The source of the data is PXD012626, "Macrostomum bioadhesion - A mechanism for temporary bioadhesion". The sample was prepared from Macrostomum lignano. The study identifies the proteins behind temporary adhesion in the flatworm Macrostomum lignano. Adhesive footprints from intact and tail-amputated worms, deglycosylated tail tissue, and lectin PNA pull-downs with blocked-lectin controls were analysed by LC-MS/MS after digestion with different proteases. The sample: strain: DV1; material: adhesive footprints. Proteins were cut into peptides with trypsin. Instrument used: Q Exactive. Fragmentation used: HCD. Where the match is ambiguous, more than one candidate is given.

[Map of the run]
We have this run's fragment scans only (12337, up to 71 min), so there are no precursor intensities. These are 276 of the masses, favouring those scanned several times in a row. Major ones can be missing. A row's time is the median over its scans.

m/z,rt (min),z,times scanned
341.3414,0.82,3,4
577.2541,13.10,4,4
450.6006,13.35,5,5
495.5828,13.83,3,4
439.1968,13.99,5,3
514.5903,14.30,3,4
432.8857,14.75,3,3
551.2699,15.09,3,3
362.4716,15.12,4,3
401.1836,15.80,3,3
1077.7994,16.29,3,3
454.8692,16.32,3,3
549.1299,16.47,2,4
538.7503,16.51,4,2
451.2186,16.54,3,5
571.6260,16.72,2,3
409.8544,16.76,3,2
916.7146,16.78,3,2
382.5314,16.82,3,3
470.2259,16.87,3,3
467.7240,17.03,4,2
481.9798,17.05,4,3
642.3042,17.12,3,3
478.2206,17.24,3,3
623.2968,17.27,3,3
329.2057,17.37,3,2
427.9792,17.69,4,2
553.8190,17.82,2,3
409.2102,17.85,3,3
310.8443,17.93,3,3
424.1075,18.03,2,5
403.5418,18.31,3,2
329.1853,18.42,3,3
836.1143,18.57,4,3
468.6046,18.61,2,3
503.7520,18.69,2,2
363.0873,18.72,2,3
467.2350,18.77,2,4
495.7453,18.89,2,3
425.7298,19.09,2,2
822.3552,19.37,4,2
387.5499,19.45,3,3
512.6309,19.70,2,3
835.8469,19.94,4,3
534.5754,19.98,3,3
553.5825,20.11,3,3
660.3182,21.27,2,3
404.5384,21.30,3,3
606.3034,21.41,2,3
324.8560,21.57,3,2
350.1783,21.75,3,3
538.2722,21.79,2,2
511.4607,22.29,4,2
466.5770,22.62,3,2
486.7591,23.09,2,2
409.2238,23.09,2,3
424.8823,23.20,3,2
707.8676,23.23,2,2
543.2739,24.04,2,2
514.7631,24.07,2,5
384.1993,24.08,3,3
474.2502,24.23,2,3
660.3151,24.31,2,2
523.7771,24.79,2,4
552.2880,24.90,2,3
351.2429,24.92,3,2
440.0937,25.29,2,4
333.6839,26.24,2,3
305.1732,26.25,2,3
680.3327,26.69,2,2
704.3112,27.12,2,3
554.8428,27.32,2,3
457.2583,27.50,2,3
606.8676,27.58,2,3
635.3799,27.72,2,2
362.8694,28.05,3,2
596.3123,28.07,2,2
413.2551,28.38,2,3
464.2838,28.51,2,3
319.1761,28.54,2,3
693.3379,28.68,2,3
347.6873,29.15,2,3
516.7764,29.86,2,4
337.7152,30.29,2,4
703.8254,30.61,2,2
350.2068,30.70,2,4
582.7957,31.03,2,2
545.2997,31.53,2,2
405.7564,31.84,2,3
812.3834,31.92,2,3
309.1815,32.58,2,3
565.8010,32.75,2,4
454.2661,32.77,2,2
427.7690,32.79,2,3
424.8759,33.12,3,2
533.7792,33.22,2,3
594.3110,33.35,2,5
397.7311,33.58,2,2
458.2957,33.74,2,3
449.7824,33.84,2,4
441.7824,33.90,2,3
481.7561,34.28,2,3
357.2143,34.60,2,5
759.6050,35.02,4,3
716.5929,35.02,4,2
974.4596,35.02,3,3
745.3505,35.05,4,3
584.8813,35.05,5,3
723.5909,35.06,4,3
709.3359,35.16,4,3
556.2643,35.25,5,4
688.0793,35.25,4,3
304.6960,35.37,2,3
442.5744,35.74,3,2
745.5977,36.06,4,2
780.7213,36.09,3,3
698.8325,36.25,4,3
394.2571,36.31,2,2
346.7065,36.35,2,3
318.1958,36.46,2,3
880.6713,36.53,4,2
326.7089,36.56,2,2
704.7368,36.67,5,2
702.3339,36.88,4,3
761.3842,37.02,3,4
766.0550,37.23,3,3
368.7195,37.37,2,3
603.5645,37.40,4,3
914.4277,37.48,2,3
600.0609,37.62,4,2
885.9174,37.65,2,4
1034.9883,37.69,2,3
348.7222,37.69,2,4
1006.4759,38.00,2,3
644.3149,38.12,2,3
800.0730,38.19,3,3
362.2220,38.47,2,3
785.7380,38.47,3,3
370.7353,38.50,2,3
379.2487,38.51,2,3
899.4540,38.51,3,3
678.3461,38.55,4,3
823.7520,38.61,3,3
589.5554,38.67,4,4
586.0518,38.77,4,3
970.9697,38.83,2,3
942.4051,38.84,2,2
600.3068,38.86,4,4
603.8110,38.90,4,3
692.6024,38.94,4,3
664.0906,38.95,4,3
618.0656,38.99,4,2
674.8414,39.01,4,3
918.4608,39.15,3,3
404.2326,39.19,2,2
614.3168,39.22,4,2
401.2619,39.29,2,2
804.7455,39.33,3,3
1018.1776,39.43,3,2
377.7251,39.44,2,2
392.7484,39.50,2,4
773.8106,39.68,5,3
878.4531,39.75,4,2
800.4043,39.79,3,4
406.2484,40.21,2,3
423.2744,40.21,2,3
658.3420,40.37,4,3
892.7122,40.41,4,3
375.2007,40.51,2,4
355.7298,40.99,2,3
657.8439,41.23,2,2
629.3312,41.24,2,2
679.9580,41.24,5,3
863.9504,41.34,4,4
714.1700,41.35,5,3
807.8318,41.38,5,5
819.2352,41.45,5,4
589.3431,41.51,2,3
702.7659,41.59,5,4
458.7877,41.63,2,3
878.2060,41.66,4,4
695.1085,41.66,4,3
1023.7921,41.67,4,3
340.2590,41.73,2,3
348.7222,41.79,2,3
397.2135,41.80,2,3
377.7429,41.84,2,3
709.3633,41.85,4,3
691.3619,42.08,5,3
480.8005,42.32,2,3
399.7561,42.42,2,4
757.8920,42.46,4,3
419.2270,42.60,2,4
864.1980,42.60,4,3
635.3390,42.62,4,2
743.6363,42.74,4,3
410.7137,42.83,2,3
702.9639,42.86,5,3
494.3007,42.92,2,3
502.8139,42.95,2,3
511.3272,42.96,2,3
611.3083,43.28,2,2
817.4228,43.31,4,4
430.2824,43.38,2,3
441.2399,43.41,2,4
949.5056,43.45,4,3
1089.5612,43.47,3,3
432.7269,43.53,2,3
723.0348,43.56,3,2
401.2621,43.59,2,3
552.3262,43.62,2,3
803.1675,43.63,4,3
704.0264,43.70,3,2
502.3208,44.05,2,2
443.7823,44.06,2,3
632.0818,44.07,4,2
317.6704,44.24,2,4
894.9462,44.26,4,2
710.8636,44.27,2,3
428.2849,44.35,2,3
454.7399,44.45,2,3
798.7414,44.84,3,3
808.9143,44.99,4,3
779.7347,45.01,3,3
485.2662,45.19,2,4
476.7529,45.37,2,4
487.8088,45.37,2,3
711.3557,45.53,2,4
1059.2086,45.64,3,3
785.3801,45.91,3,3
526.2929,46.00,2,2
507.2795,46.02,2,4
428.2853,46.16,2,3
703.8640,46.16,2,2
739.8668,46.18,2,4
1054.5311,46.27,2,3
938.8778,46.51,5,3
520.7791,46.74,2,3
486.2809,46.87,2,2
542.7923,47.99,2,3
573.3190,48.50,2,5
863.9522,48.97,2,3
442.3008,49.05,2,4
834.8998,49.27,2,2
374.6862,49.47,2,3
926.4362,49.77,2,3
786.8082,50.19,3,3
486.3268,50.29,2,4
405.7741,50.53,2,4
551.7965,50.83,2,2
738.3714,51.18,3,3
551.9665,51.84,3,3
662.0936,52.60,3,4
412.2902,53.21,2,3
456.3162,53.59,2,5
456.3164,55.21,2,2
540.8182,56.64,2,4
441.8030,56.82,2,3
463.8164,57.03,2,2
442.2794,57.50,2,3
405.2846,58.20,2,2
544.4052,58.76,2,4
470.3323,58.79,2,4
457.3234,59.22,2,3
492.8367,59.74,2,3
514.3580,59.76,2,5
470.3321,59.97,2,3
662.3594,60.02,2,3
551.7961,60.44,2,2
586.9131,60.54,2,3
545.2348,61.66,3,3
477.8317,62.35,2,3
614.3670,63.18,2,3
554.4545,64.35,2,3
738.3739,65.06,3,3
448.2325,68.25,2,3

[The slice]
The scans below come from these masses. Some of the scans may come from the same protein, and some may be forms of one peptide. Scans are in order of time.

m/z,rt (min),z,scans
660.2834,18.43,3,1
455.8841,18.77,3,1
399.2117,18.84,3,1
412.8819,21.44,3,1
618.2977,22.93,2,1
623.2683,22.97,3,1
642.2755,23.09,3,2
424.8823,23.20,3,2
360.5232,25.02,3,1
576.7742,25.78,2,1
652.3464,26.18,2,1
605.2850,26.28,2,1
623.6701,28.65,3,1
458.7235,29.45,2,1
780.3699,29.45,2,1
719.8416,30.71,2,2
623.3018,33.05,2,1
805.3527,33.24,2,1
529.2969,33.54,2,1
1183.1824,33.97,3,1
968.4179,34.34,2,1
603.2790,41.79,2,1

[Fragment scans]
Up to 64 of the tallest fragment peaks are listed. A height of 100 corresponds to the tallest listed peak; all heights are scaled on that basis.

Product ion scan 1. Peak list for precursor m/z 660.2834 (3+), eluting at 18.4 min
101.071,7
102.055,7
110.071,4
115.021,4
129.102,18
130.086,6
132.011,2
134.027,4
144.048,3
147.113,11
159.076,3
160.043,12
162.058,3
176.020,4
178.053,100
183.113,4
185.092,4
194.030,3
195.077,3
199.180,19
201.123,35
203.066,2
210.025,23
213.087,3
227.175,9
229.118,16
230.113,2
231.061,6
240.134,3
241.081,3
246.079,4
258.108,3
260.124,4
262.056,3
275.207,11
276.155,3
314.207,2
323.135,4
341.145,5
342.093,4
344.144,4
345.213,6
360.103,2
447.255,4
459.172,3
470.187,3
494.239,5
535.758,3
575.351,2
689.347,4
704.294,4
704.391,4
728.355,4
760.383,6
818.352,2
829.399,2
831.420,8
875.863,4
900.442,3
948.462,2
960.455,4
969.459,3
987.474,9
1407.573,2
Candidate peptides:
- VEDDLDDNDEDEKGDKK (99%)
Protein: Heat shock protein 90 (hsp90, A0A0M4HFL9)
Fragment assignments: y1 at 147.11; y2 at 275.21; y4 at 447.26; y5 at 575.35; y6 at 704.39; y8 at 948.46; y12 at 1407.57; y12²⁺ at 704.29; y14²⁺ at 818.35; y15²⁺ at 875.86; b2 at 229.12; b3 at 344.14; b4 at 459.17; y1-H2O at 129.10; y1-NH3 at 130.09; a2 at 201.12; EDD-H2O internal at 342.09; EDD internal at 360.10; Imm-E at 102.06

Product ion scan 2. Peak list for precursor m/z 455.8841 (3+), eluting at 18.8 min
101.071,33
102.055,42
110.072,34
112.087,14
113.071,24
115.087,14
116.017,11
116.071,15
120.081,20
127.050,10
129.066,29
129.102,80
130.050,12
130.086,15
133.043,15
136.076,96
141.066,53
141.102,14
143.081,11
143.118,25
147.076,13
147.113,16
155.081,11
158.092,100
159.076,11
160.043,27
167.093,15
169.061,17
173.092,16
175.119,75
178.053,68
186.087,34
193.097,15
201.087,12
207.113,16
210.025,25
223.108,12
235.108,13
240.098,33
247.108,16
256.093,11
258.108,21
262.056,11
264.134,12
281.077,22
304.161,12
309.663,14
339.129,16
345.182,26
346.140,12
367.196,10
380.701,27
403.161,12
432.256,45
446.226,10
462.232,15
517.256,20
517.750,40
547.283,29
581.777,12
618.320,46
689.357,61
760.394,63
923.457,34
Candidate peptides:
- NAEQYAAADKER (99%)
Protein: Uncharacterized protein (BOX15_Mlig008834g2, A0A267DLM2)
Fragment assignments: y1 at 175.12; y2 at 304.16; y3 at 432.26; y4 at 547.28; y5 at 618.32; y5²⁺ at 309.66; y6 at 689.36; y6²⁺ at 345.18; y7 at 760.39; y7²⁺ at 380.70; y8 at 923.46; y8²⁺ at 462.23; b2 at 186.09; y9-H2O²⁺ at 517.26; y9-NH3²⁺ at 517.75; y10-H2O²⁺ at 581.78; b2-NH3 at 169.06; a2 at 158.09; AA-CO internal at 115.09; AA internal at 143.08; AE-CO internal at 173.09; AE internal at 201.09; YA-CO internal at 207.11; YA internal at 235.11; EQ-H2O internal at 240.10; EQ internal at 258.11; Imm-Q at 101.07; Imm-E at 102.06; Imm-R-NH3 at 112.09; Imm-Y at 136.08

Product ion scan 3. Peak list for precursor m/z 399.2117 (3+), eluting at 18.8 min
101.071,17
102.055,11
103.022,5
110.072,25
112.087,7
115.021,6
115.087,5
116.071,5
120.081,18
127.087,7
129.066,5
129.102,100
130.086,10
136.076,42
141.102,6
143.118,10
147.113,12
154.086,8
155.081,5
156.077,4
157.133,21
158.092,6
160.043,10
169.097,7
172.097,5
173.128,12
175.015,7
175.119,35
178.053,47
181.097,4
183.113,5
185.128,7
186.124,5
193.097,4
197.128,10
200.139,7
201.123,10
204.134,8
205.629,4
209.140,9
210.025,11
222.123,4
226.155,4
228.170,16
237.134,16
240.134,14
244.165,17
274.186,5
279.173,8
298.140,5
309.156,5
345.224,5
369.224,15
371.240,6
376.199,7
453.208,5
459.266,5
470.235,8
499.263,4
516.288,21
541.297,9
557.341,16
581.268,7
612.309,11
Candidate peptides:
- HVSEQVGNAVR (99%)
Protein: UspA domain-containing protein (BOX15_Mlig027821g1, A0A267FAZ3)
Fragment assignments: y1 at 175.12; y2 at 274.19; y3 at 345.22; y4 at 459.27; y5 at 516.29; b2 at 237.13; b4 at 453.21; b5 at 581.27; y1-NH3 at 158.09; y5-NH3 at 499.26; a2 at 209.14; Imm-Q at 101.07; Imm-E at 102.06; Imm-H at 110.07; Imm-R-NH3 at 112.09

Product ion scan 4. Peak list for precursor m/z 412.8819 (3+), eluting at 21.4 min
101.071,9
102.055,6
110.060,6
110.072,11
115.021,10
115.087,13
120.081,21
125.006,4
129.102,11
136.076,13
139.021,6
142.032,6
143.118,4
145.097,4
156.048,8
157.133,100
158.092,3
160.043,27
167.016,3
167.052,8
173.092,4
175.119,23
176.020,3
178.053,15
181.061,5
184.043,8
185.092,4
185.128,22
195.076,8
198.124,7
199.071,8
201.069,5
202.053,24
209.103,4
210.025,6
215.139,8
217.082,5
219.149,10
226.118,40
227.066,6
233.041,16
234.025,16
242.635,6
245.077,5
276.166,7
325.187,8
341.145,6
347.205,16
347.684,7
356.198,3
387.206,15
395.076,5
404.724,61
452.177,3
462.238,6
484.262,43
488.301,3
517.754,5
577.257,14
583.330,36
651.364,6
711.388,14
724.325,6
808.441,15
Candidate peptides:
- ALEDPQVHATR (99%)
Protein: Heat shock protein 90 (hsp90, A0A0M4HFL9)
Fragment assignments: y1 at 175.12; y2 at 276.17; y3 at 347.21; y4 at 484.26; y4²⁺ at 242.64; y5 at 583.33; y6 at 711.39; y6²⁺ at 356.20; y7 at 808.44; y7²⁺ at 404.72; y8²⁺ at 462.24; b2 at 185.13; y1-NH3 at 158.09; y6-NH3²⁺ at 347.68; y9-H2O²⁺ at 517.75; a2 at 157.13; AT-CO internal at 145.10; AT internal at 173.09; PQ-CO internal at 198.12; HA internal at 209.10; ED-CO internal at 217.08; PQ internal at 226.12; ED-H2O internal at 227.07; ED internal at 245.08; PQV internal at 325.19; DPQ internal at 341.15; Imm-Q at 101.07; Imm-E at 102.06; Imm-H at 110.07

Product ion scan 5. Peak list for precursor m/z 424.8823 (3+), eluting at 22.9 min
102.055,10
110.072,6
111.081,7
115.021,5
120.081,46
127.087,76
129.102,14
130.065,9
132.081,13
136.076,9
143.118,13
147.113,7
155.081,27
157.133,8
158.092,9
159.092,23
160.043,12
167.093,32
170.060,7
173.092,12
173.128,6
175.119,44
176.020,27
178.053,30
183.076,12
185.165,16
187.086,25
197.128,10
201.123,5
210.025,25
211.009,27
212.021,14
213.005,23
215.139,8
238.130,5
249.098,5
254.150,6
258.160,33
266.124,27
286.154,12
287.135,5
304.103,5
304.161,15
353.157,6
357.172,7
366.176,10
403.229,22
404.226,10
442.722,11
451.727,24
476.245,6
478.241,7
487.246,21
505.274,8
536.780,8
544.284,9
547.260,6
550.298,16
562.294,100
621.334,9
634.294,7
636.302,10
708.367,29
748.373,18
Candidate peptides:
- EAVAH[Carbamidomethyl]SAFVER (90%)
Protein: Heat shock protein 90 (hsp90, A0A0M4HFL9)
Fragment assignments: y1 at 175.12; y2 at 304.16; y3 at 403.23; y4 at 550.30; y5 at 621.33; y6 at 708.37; y7²⁺ at 451.73; y8²⁺ at 487.25; y9²⁺ at 536.78; y1-NH3 at 158.09; y2-H2O at 286.15; y2-NH3 at 287.14; y7-H2O²⁺ at 442.72; y8-H2O²⁺ at 478.24; b2-H2O at 183.08; b5-H2O at 547.26; b6-H2O at 634.29; a1 at 102.06; a2 at 173.09; AH[Carbamidomethyl]S internal at 353.16; Imm-H at 110.07; Imm-F at 120.08

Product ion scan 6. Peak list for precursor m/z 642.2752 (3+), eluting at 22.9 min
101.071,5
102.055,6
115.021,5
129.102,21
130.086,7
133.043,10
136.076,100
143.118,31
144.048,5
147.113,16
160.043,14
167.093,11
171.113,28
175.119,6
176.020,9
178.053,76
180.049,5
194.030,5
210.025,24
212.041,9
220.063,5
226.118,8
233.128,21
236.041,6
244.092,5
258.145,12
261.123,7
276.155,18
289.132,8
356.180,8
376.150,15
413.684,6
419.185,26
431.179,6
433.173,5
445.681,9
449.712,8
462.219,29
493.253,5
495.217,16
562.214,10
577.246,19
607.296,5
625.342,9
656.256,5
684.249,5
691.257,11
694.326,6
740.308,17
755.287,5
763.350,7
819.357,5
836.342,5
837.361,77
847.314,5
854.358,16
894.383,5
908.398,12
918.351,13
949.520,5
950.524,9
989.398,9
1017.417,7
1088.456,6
Candidate peptides:
- VAAGH[Carbamidomethyl]NSC[Carbamidomethyl]YAPYDGEEK (70%)
- anything else (30%)
Protein: Uncharacterized protein (BOX15_Mlig020479g1, A0A267ETW0), if the peptide is right
Fragment assignments: y1 at 147.11; y2 at 276.16; y4 at 462.22; y5 at 577.25; y6 at 740.31; y7 at 837.36; y7²⁺ at 419.19; y8 at 908.40; b2 at 171.11; b5 at 493.25; b6 at 607.30; b7 at 694.33; b8 at 854.36; b9 at 1017.42; b10 at 1088.46; y1-H2O at 129.10; y1-NH3 at 130.09; y2-H2O at 258.15; y7-H2O at 819.36; b8-H2O at 836.34; a2 at 143.12; PY-CO internal at 233.13; PY internal at 261.12; PYD internal at 376.15; PYDG internal at 433.17; PYDGE internal at 562.21; PYDGEE internal at 691.26; Imm-E at 102.06; Imm-C(cam) at 133.04; Imm-Y at 136.08

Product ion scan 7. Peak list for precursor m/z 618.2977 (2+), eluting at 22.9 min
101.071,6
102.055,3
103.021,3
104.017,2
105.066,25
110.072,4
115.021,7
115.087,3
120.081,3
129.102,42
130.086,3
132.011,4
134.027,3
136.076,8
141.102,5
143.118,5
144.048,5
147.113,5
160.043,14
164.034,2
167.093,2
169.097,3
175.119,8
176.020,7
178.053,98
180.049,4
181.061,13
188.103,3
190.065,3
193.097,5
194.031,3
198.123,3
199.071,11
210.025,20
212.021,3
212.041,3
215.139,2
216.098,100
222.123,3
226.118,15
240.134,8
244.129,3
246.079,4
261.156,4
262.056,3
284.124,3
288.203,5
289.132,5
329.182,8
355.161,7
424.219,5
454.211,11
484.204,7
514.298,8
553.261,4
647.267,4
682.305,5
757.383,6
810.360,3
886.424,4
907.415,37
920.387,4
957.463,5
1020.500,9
Candidate peptides:
- SQLPQEEYNK (99%)
Protein: Uncharacterized protein (BOX15_Mlig008834g2, A0A267DLM2)
Fragment assignments: y1 at 147.11; y2 at 261.16; y3 at 424.22; y4 at 553.26; y5 at 682.31; y6 at 810.36; y7 at 907.42; y7²⁺ at 454.21; y8 at 1020.50; b2 at 216.10; b3 at 329.18; y1-H2O at 129.10; y1-NH3 at 130.09; y2-NH3 at 244.13; b2-NH3 at 199.07; a2 at 188.10; PQE internal at 355.16; PQEE internal at 484.20; PQEEY internal at 647.27; Imm-Q at 101.07; Imm-E at 102.06; Imm-Y at 136.08

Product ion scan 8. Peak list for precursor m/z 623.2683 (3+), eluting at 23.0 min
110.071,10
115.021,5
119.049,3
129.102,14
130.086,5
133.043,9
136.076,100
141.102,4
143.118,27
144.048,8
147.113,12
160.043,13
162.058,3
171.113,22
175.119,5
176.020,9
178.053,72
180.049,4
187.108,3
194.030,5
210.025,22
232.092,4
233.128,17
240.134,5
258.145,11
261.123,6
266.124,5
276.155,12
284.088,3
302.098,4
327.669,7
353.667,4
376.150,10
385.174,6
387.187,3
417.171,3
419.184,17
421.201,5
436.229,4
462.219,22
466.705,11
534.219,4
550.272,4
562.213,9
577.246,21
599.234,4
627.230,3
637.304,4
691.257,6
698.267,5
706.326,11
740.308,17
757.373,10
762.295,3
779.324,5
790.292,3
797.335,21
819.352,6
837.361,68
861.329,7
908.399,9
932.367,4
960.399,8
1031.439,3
Candidate peptides:
- VAAGHNSC[Carbamidomethyl]YAPYDGEEK (99%)
Protein: Uncharacterized protein (BOX15_Mlig020479g1, A0A267ETW0)
Fragment assignments: y1 at 147.11; y2 at 276.16; y4 at 462.22; y5 at 577.25; y6 at 740.31; y7 at 837.36; y7²⁺ at 419.18; y8 at 908.40; b2 at 171.11; b5 at 436.23; b6 at 550.27; b7 at 637.30; b8 at 797.34; b9 at 960.40; b10 at 1031.44; y1-H2O at 129.10; y1-NH3 at 130.09; y2-H2O at 258.15; y3-H2O at 387.19; y7-H2O at 819.35; b8-H2O at 779.32; a2 at 143.12; PY-CO internal at 233.13; PY internal at 261.12; AGH internal at 266.12; DGE-H2O internal at 284.09; DGE internal at 302.10; PYD internal at 376.15; PYDGE internal at 562.21; PYDGEE internal at 691.26; Imm-H at 110.07; Imm-C(cam) at 133.04; Imm-Y at 136.08

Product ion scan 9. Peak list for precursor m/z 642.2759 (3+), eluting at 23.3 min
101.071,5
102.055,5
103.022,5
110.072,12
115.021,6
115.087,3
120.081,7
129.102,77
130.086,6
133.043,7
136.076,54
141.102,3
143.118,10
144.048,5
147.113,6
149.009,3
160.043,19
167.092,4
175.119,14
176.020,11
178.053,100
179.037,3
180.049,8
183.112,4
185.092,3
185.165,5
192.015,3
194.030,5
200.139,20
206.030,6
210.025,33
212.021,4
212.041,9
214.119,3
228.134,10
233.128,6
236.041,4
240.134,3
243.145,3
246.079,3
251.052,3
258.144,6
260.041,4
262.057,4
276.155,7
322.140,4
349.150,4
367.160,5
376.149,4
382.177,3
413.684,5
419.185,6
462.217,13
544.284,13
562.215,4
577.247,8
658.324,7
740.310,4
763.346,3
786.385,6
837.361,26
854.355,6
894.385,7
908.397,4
Relative to scan 8, this peptide measures about 57.02 Da heavier. Shared peaks include that scan's y1, y2, y4, y5, y6, y7, y7²⁺ and y8. Shifted by that mass: scan 8's b2 to 228.13, b8 to 854.36.
Candidate peptides:
- [Carbamidomethyl]-VAAGHNSC[Carbamidomethyl]YAPYDGEEK (75%)
- anything else (25%)
Protein: Uncharacterized protein (BOX15_Mlig020479g1, A0A267ETW0), if the peptide is right
Fragment assignments: y1 at 147.11; y2 at 276.16; y4 at 462.22; y5 at 577.25; y6 at 740.31; y7 at 837.36; y7²⁺ at 419.19; y8 at 908.40; b2 at 228.13; b8 at 854.36; y1-NH3 at 130.09; y2-H2O at 258.14; a1 at 129.10; a2 at 200.14; PYD internal at 376.15; PYDGE internal at 562.22; Imm-E at 102.06; Imm-H at 110.07; Imm-C(cam) at 133.04; Imm-Y at 136.08

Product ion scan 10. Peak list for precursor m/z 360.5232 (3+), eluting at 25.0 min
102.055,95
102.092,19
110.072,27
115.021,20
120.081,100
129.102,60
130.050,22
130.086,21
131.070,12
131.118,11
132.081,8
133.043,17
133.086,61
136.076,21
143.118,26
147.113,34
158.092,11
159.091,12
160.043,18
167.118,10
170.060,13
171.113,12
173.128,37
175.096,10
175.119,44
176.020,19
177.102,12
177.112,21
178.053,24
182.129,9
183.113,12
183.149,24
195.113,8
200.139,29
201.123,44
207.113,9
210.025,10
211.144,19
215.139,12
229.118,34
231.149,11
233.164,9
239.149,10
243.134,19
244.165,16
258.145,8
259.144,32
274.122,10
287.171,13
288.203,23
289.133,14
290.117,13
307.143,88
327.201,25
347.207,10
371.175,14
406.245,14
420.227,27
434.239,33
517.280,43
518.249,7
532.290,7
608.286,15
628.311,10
Candidate peptides:
- KASFEPLC[Carbamidomethyl]K (99%)
Protein: Heat shock protein 90 (hsp90, A0A0M4HFL9)
Fragment assignments: y1 at 147.11; y2 at 307.14; y3 at 420.23; y4 at 517.28; y4²⁺ at 259.14; b2 at 200.14; b3 at 287.17; b4 at 434.24; y1-H2O at 129.10; y1-NH3 at 130.09; y2-H2O at 289.13; y2-NH3 at 290.12; y5-H2O at 628.31; b2-H2O at 182.13; b2-NH3 at 183.11; a4 at 406.25; PLC[Carbamidomethyl] internal at 371.18; Imm-E at 102.06; Imm-F at 120.08; Imm-C(cam) at 133.04

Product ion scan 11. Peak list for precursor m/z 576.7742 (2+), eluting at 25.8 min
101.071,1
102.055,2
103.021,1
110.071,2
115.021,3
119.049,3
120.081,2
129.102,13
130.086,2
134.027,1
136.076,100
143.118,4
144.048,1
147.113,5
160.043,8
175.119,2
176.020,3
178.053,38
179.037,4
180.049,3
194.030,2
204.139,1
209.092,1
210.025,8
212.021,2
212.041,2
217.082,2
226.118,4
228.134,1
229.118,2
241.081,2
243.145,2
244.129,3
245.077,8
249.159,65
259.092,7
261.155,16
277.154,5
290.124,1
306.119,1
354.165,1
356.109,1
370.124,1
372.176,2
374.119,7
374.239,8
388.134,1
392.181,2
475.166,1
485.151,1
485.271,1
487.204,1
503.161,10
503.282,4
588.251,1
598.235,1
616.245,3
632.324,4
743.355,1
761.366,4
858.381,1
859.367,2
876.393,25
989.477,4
Candidate peptides:
- YIDEEELNK (99%)
Protein: Heat shock protein 90 (hsp90, A0A0M4HFL9)
Fragment assignments: y1 at 147.11; y2 at 261.16; y3 at 374.24; y4 at 503.28; y5 at 632.32; y6 at 761.37; y7 at 876.39; y8 at 989.48; b2 at 277.15; b3 at 392.18; y1-H2O at 129.10; y1-NH3 at 130.09; y2-H2O at 243.15; y2-NH3 at 244.13; y4-H2O at 485.27; y6-H2O at 743.36; y7-H2O at 858.38; y7-NH3 at 859.37; a2 at 249.16; DE-CO internal at 217.08; LN internal at 228.13; ID internal at 229.12; EE-H2O internal at 241.08; DE internal at 245.08; EE internal at 259.09; EEL-H2O internal at 354.17; DEE-H2O internal at 356.11; EEE-H2O internal at 370.12; EEL internal at 372.18; DEE internal at 374.12; EEE internal at 388.13; IDEE internal at 487.20; DEEE internal at 503.16; Imm-E at 102.06; Imm-Y at 136.08

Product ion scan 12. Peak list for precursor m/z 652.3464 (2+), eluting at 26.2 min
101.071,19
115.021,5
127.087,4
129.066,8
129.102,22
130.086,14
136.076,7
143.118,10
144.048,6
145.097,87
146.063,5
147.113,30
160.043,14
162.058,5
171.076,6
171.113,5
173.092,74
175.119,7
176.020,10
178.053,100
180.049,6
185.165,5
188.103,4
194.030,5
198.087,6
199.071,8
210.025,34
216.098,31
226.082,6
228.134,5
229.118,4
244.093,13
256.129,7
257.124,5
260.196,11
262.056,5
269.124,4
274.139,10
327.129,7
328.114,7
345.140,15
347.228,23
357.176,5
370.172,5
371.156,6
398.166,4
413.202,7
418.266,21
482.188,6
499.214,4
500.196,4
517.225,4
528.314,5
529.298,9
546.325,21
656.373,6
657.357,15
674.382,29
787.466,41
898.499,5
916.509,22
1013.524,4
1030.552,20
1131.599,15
Candidate peptides:
- TATNELQQASLK (99%)
Protein: Uncharacterized protein (BOX15_Mlig008834g2, A0A267DLM2)
Fragment assignments: y1 at 147.11; y2 at 260.20; y3 at 347.23; y4 at 418.27; y5 at 546.33; y6 at 674.38; y7 at 787.47; y8 at 916.51; y9 at 1030.55; y10 at 1131.60; b2 at 173.09; b3 at 274.14; b5 at 517.23; y1-H2O at 129.10; y1-NH3 at 130.09; y5-H2O at 528.31; y5-NH3 at 529.30; y6-H2O at 656.37; y6-NH3 at 657.36; y8-H2O at 898.50; y9-NH3 at 1013.52; b3-H2O at 256.13; b4-H2O at 370.17; b4-NH3 at 371.16; b5-H2O at 499.21; b5-NH3 at 500.20; a2 at 145.10; TN-CO internal at 188.10; TN-H2O internal at 198.09; TN internal at 216.10; NE-H2O internal at 226.08; NE internal at 244.09; QQ internal at 257.12; TNE-H2O internal at 327.13; TNE internal at 345.14; NEL internal at 357.18; Imm-Q at 101.07

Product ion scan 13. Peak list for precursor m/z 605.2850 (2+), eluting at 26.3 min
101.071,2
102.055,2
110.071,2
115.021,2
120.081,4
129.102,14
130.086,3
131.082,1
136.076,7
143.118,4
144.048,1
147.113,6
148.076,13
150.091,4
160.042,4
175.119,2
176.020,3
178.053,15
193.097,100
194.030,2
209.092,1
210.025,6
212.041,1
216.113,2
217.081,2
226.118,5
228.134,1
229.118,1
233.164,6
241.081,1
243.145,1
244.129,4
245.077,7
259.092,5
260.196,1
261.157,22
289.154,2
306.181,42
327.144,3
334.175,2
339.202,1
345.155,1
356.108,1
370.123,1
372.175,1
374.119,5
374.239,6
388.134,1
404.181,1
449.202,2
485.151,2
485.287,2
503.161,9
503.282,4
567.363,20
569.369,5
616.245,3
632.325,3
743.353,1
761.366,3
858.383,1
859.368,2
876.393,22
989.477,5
Against scan 11, this peptide measures about 57.02 Da heavier. The peaks in common include scan 11's y1, y2, y3, y4, y5, y6, y7 and y8. Shifted by that mass: scan 11's b2 to 334.18, b3 to 449.20.
Candidate peptides:
- [Carbamidomethyl]-YIDEEELNK (85%)
- anything else (15%)
Protein: Heat shock protein 90 (hsp90, A0A0M4HFL9)
Fragment assignments: y1 at 147.11; y2 at 261.16; y3 at 374.24; y4 at 503.28; y5 at 632.33; y6 at 761.37; y7 at 876.39; y8 at 989.48; b2 at 334.18; b3 at 449.20; y1-H2O at 129.10; y1-NH3 at 130.09; y2-H2O at 243.15; y2-NH3 at 244.13; y6-H2O at 743.35; y7-H2O at 858.38; y7-NH3 at 859.37; a1 at 193.10; a2 at 306.18; DE-CO internal at 217.08; LN internal at 228.13; ID internal at 229.12; EE-H2O internal at 241.08; DE internal at 245.08; EE internal at 259.09; DEE-H2O internal at 356.11; EEE-H2O internal at 370.12; EEL internal at 372.18; DEE internal at 374.12; EEE internal at 388.13; DEEE internal at 503.16; Imm-E at 102.06; Imm-Y at 136.08

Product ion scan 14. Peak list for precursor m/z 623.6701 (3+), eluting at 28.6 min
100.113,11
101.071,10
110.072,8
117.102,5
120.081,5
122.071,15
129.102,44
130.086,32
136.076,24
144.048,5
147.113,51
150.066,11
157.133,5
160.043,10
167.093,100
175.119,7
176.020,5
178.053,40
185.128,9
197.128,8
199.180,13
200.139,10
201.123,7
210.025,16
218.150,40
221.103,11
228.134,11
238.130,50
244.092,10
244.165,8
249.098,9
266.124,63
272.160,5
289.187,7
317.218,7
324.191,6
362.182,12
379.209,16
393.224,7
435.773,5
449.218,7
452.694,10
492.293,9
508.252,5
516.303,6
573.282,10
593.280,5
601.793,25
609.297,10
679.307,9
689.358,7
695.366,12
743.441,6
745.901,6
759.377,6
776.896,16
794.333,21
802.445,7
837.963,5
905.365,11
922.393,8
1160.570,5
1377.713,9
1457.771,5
Candidate peptides:
- [Carbamidomethyl]-HALISGSDQGRPLYVAK (45%)
- H[Carbamidomethyl]ALISGSDQGRPLYVAK (45%)
Same sequence; the site is what is uncertain.
Protein: Uncharacterized protein (BOX15_Mlig020479g1, A0A267ETW0)
Fragment assignments, assuming the first: y1 at 147.11; y2 at 218.15; y3 at 317.22; y9²⁺ at 516.30; y13 at 1377.71; y13²⁺ at 689.36; y14²⁺ at 745.90; y15²⁺ at 802.45; y16²⁺ at 837.96; b2 at 266.12; b3 at 379.21; b4 at 492.29; b13²⁺ at 695.37; b14²⁺ at 776.90; y1-H2O at 129.10; y1-NH3 at 130.09; y2-H2O at 200.14; y2-NH3 at 201.12; a1 at 167.09; a2 at 238.13; AL-CO internal at 157.13; AL internal at 185.13; DQ internal at 244.09; Imm-Q at 101.07; Imm-H at 110.07; Imm-Y at 136.08

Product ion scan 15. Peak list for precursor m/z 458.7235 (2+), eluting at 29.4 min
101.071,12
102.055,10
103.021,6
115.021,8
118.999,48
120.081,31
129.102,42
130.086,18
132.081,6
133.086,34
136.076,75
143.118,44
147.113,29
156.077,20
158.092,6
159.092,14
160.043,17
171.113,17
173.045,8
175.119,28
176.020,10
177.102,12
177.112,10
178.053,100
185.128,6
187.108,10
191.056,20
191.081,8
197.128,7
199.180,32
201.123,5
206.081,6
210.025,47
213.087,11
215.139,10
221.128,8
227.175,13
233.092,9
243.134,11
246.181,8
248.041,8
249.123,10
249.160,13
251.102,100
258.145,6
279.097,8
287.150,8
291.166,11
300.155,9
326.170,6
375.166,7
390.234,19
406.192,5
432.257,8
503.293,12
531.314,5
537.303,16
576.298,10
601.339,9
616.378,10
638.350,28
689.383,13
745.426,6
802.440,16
Candidate peptides:
- DYTFGSVK (85%)
- anything else (15%)
Protein: Uncharacterized protein (BOX15_Mlig009193g1, A0A267G065)
Fragment assignments: y1 at 147.11; y2 at 246.18; y4 at 390.23; y5 at 537.30; y6 at 638.35; b2 at 279.10; y1-H2O at 129.10; y1-NH3 at 130.09; y4-NH3²⁺ at 187.11; a2 at 251.10; Imm-F at 120.08; Imm-Y at 136.08

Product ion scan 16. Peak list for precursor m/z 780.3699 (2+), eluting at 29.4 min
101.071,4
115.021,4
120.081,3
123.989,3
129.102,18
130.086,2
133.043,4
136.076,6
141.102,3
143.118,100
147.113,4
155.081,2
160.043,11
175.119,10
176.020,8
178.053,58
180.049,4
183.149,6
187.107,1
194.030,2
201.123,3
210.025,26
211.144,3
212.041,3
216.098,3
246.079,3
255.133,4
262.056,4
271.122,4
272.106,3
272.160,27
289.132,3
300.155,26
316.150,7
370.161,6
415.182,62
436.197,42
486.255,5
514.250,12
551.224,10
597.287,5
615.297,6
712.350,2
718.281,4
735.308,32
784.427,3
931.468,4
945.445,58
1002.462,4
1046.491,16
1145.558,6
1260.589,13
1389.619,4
Candidate peptides:
- [Carbamidomethyl]-IEDVTPIPSDC[Carbamidomethyl]TR (85%)
- anything else (15%)
Protein: 40S ribosomal protein S14 (BOX15_Mlig021400g1, A0A267F6I6)
Fragment assignments: y1 at 175.12; y3 at 436.20; y4 at 551.22; y6 at 735.31; y8 at 945.45; y9 at 1046.49; y10 at 1145.56; y11 at 1260.59; y12 at 1389.62; b2 at 300.16; b3 at 415.18; b4 at 514.25; b5 at 615.30; b6 at 712.35; y6-NH3 at 718.28; b5-H2O at 597.29; a1 at 143.12; a2 at 272.16; a4 at 486.26; PI-CO internal at 183.15; VT internal at 201.12; PI internal at 211.14; DVT internal at 316.15; Imm-C(cam) at 133.04

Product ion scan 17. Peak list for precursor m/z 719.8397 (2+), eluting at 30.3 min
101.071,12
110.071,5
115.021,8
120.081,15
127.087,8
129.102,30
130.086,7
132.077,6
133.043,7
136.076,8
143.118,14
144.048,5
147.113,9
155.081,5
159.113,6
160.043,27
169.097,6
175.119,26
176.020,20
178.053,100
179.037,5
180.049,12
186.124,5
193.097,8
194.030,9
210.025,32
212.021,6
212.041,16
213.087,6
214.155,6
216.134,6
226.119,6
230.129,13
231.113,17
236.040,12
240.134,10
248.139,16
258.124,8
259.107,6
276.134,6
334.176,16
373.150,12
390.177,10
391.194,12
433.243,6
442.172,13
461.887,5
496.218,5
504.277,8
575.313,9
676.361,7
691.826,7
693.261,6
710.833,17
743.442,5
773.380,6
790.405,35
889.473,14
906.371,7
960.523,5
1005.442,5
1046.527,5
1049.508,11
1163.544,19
Candidate peptides:
- QFNC[Carbamidomethyl]VNTALSER (99%)
Protein: Tektin (A0A1I8GGS5)
Fragment assignments: y1 at 175.12; y3 at 391.19; y4 at 504.28; y5 at 575.31; y6 at 676.36; y7 at 790.41; y8 at 889.47; y9 at 1049.51; y10 at 1163.54; b2 at 276.13; b3 at 390.18; y7-NH3 at 773.38; b2-H2O at 258.12; b2-NH3 at 259.11; b3-NH3 at 373.15; a1 at 101.07; a2 at 248.14; prec-H2O²⁺ at 710.83; Imm-F at 120.08; Imm-C(cam) at 133.04

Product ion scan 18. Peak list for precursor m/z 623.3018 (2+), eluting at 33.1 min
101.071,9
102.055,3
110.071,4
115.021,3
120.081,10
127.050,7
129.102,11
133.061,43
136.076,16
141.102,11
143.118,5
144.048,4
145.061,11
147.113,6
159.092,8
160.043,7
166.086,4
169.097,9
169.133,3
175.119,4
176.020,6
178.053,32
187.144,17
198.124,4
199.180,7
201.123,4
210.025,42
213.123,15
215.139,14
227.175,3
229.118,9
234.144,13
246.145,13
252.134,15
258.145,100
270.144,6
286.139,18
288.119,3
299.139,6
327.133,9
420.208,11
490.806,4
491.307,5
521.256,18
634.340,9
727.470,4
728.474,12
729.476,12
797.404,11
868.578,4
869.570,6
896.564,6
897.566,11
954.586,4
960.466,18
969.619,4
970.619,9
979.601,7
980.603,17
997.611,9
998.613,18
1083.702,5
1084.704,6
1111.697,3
Candidate peptides:
- [Carbamidomethyl]-DIYYITGESK (60%)
- D[Carbamidomethyl]IYYITGESK (10%)
- anything else (30%)
Same sequence; the site is what is uncertain.
Protein: Heat shock protein 90 (hsp90, A0A0M4HFL9), if the peptide is right
Fragment assignments, assuming the first: y1 at 147.11; y2 at 234.14; y4 at 420.21; y5 at 521.26; y6 at 634.34; y7 at 797.40; y8 at 960.47; b2 at 286.14; y1-H2O at 129.10; a1 at 145.06; a2 at 258.15; TGE internal at 288.12; Imm-E at 102.06; Imm-Y at 136.08

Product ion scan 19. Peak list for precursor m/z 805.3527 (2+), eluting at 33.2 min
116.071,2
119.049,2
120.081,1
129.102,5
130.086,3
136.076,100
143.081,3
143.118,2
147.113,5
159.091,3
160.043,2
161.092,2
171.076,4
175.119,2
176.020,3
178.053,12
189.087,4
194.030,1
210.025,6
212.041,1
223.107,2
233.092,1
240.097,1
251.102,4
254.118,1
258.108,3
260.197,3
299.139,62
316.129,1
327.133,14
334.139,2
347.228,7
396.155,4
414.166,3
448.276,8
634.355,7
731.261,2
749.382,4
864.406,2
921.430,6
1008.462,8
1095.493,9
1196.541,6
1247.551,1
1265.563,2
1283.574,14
Candidate peptides:
- YYSTSSGDDWTSLK (99%)
Protein: Heat shock protein 90 (hsp90, A0A0M4HFL9)
Fragment assignments: y1 at 147.11; y2 at 260.20; y3 at 347.23; y4 at 448.28; y5 at 634.36; y6 at 749.38; y7 at 864.41; y8 at 921.43; y9 at 1008.46; y10 at 1095.49; y11 at 1196.54; y12 at 1283.57; b2 at 327.13; b3 at 414.17; y1-H2O at 129.10; y1-NH3 at 130.09; y12-H2O at 1265.56; b3-H2O at 396.16; a2 at 299.14; ST-CO internal at 161.09; ST-H2O internal at 171.08; ST internal at 189.09; YS-CO internal at 223.11; YS-H2O internal at 233.09; YS internal at 251.10; Imm-Y at 136.08; Imm-W at 159.09

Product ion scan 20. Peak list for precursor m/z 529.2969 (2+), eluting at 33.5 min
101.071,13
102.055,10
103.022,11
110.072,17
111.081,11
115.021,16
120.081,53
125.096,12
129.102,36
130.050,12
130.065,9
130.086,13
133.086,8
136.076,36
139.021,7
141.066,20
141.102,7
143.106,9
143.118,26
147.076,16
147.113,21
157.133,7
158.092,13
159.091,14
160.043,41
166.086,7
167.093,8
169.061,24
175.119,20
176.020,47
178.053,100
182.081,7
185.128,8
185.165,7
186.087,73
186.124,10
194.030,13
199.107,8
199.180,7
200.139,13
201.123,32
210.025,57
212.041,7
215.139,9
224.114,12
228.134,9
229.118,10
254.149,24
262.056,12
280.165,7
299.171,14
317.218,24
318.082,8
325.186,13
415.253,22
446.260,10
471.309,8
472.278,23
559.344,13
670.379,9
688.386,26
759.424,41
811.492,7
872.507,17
Candidate peptides:
- ANLAELEGIK (99%)
Protein: Tektin (A0A1I8GGS5)
Fragment assignments: y1 at 147.11; y3 at 317.22; y4 at 446.26; y5 at 559.34; y6 at 688.39; y7 at 759.42; y8 at 872.51; b2 at 186.09; b3 at 299.17; y1-H2O at 129.10; y1-NH3 at 130.09; y6-H2O at 670.38; b2-NH3 at 169.06; a2 at 158.09; Imm-E at 102.06

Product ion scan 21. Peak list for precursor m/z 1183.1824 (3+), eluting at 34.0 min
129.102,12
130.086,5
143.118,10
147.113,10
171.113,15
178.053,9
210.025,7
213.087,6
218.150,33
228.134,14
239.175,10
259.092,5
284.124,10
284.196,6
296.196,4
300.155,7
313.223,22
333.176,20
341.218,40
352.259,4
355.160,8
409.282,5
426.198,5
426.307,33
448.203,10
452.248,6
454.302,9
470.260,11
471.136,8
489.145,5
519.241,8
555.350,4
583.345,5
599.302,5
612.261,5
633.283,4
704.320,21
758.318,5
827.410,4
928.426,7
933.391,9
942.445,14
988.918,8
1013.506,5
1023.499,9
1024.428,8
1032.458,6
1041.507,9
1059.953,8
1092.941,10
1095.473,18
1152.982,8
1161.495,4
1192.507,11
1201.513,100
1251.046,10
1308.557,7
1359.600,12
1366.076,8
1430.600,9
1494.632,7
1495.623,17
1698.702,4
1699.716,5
Candidate peptides: unidentified

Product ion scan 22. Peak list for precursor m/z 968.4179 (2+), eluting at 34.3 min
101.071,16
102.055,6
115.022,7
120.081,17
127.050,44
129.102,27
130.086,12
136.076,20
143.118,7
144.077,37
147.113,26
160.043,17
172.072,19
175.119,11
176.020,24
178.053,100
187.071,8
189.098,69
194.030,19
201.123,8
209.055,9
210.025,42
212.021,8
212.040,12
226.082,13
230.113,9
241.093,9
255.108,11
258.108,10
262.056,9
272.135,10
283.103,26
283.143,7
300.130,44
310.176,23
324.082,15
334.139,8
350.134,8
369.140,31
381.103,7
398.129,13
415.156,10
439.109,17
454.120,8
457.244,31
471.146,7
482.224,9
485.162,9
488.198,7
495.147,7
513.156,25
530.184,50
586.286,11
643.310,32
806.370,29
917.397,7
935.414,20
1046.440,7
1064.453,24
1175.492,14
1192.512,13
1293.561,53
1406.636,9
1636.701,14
Candidate peptides:
- [Carbamidomethyl]-NQDDITQEEYGEFYK (70%)
- anything else (30%)
Protein: Heat shock protein 90 (hsp90, A0A0M4HFL9), if the peptide is right
Fragment assignments: y1 at 147.11; y2 at 310.18; y3 at 457.24; y4 at 586.29; y5 at 643.31; y6 at 806.37; y7 at 935.41; y8 at 1064.45; y9 at 1192.51; y10 at 1293.56; y11 at 1406.64; y13 at 1636.70; b1 at 172.07; b2 at 300.13; b3 at 415.16; b4 at 530.18; y1-H2O at 129.10; y1-NH3 at 130.09; y7-H2O at 917.40; y8-H2O at 1046.44; y9-NH3 at 1175.49; b2-NH3 at 283.10; b3-NH3 at 398.13; b4-NH3 at 513.16; a1 at 144.08; a2 at 272.14; GE internal at 187.07; TQ internal at 230.11; QE internal at 258.11; GEF internal at 334.14; EYG internal at 350.13; TQEE internal at 488.20; Imm-Q at 101.07; Imm-E at 102.06; Imm-F at 120.08; Imm-Y at 136.08

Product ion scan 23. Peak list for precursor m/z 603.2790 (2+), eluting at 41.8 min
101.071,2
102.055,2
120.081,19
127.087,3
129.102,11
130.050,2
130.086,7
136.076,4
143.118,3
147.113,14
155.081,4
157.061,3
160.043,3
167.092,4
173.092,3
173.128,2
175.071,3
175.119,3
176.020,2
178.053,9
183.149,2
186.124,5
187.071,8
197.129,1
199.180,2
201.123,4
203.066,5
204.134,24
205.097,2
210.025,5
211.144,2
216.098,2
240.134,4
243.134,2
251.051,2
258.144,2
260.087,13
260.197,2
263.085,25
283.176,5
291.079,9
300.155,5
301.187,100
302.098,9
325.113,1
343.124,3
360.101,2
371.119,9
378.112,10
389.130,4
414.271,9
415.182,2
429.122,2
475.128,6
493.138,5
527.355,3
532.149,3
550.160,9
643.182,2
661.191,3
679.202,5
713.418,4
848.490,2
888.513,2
Candidate peptides:
- C[Pyro-carbamidomethyl]FSDGELLPGK (75%)
- anything else (25%)
Protein: Uncharacterized protein (BOX15_Mlig020479g1, A0A267ETW0), if the peptide is right
Fragment assignments: y1 at 147.11; y2 at 204.13; y3 at 301.19; y4 at 414.27; y5 at 527.36; y7 at 713.42; b2 at 291.08; b3 at 378.11; b4 at 493.14; b5 at 550.16; b6 at 679.20; y1-H2O at 129.10; y1-NH3 at 130.09; y2-H2O at 186.12; y3-H2O at 283.18; b3-H2O at 360.10; b4-H2O at 475.13; b5-H2O at 532.15; b6-H2O at 661.19; a2 at 263.09; PG-CO internal at 127.09; PG internal at 155.08; SD-CO internal at 175.07; LP-CO internal at 183.15; GE internal at 187.07; SD internal at 203.07; LP internal at 211.14; EL internal at 243.13; SDG internal at 260.09; GEL internal at 300.16; DGE internal at 302.10; SDGE internal at 389.13; DGEL internal at 415.18; Imm-E at 102.06; Imm-F at 120.08

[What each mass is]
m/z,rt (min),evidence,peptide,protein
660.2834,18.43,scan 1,VEDDLDDNDEDEKGDKK,hsp90
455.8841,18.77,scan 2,NAEQYAAADKER,Uncharacterized protein (A0A267DLM2)
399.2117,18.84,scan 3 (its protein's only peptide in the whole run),HVSEQVGNAVR,UspA domain-containing protein (A0A267FAZ3) (rests on one peptide)
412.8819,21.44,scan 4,ALEDPQVHATR,hsp90
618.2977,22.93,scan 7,SQLPQEEYNK,Uncharacterized protein (A0A267DLM2)
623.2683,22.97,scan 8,VAAGHNSC[Carbamidomethyl]YAPYDGEEK,Uncharacterized protein (A0A267ETW0)
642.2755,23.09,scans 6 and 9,[Carbamidomethyl]-VAAGHNSC[Carbamidomethyl]YAPYDGEEK (uncertain),"Uncharacterized protein (A0A267ETW0), if the peptide is right"
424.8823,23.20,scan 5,EAVAH[Carbamidomethyl]SAFVER,hsp90
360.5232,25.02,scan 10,KASFEPLC[Carbamidomethyl]K,hsp90
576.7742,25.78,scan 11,YIDEEELNK,hsp90
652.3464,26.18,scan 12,TATNELQQASLK,Uncharacterized protein (A0A267DLM2)
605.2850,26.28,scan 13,[Carbamidomethyl]-YIDEEELNK,hsp90
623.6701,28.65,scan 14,[Carbamidomethyl]-HALISGSDQGRPLYVAK (site uncertain),Uncharacterized protein (A0A267ETW0)
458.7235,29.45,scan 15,DYTFGSVK,Uncharacterized protein (A0A267G065)
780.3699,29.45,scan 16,[Carbamidomethyl]-IEDVTPIPSDC[Carbamidomethyl]TR,40S ribosomal protein S14 (A0A267F6I6)
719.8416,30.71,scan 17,QFNC[Carbamidomethyl]VNTALSER,Tektin (A0A1I8GGS5)
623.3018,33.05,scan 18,[Carbamidomethyl]-DIYYITGESK (uncertain),"hsp90, if the peptide is right"
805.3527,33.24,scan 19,YYSTSSGDDWTSLK,hsp90
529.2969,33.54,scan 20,ANLAELEGIK,Tektin (A0A1I8GGS5)
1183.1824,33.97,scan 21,not assigned,-
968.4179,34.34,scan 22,[Carbamidomethyl]-NQDDITQEEYGEFYK (uncertain),"hsp90, if the peptide is right"
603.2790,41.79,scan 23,C[Pyro-carbamidomethyl]FSDGELLPGK (uncertain),"Uncharacterized protein (A0A267ETW0), if the peptide is right"

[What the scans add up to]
- Scans 1, 4, 5, 10, 11, 13 and 19: 6 peptides of Heat shock protein 90 (hsp90, A0A0M4HFL9). These scans cover residues 245-261, 270-278, 451-464, 486-496, 551-559 and 663-673 of its 720 residues. Scans 18 and 22 may belong here too.
- Scans 2, 7 and 12: 3 peptides of Uncharacterized protein (BOX15_Mlig008834g2, A0A267DLM2). These scans cover residues 548-559, 585-594 and 619-630 of its 680 residues.
- Scans 8 and 14: 2 peptides of Uncharacterized protein (BOX15_Mlig020479g1, A0A267ETW0). These scans cover residues 53-69 and 104-120 of its 164 residues. Scans 6, 9 and 23 may belong here too.
- Scans 17 and 20: 2 peptides of Tektin (A0A1I8GGS5). These scans cover residues 242-251 and 498-509 of its 647 residues.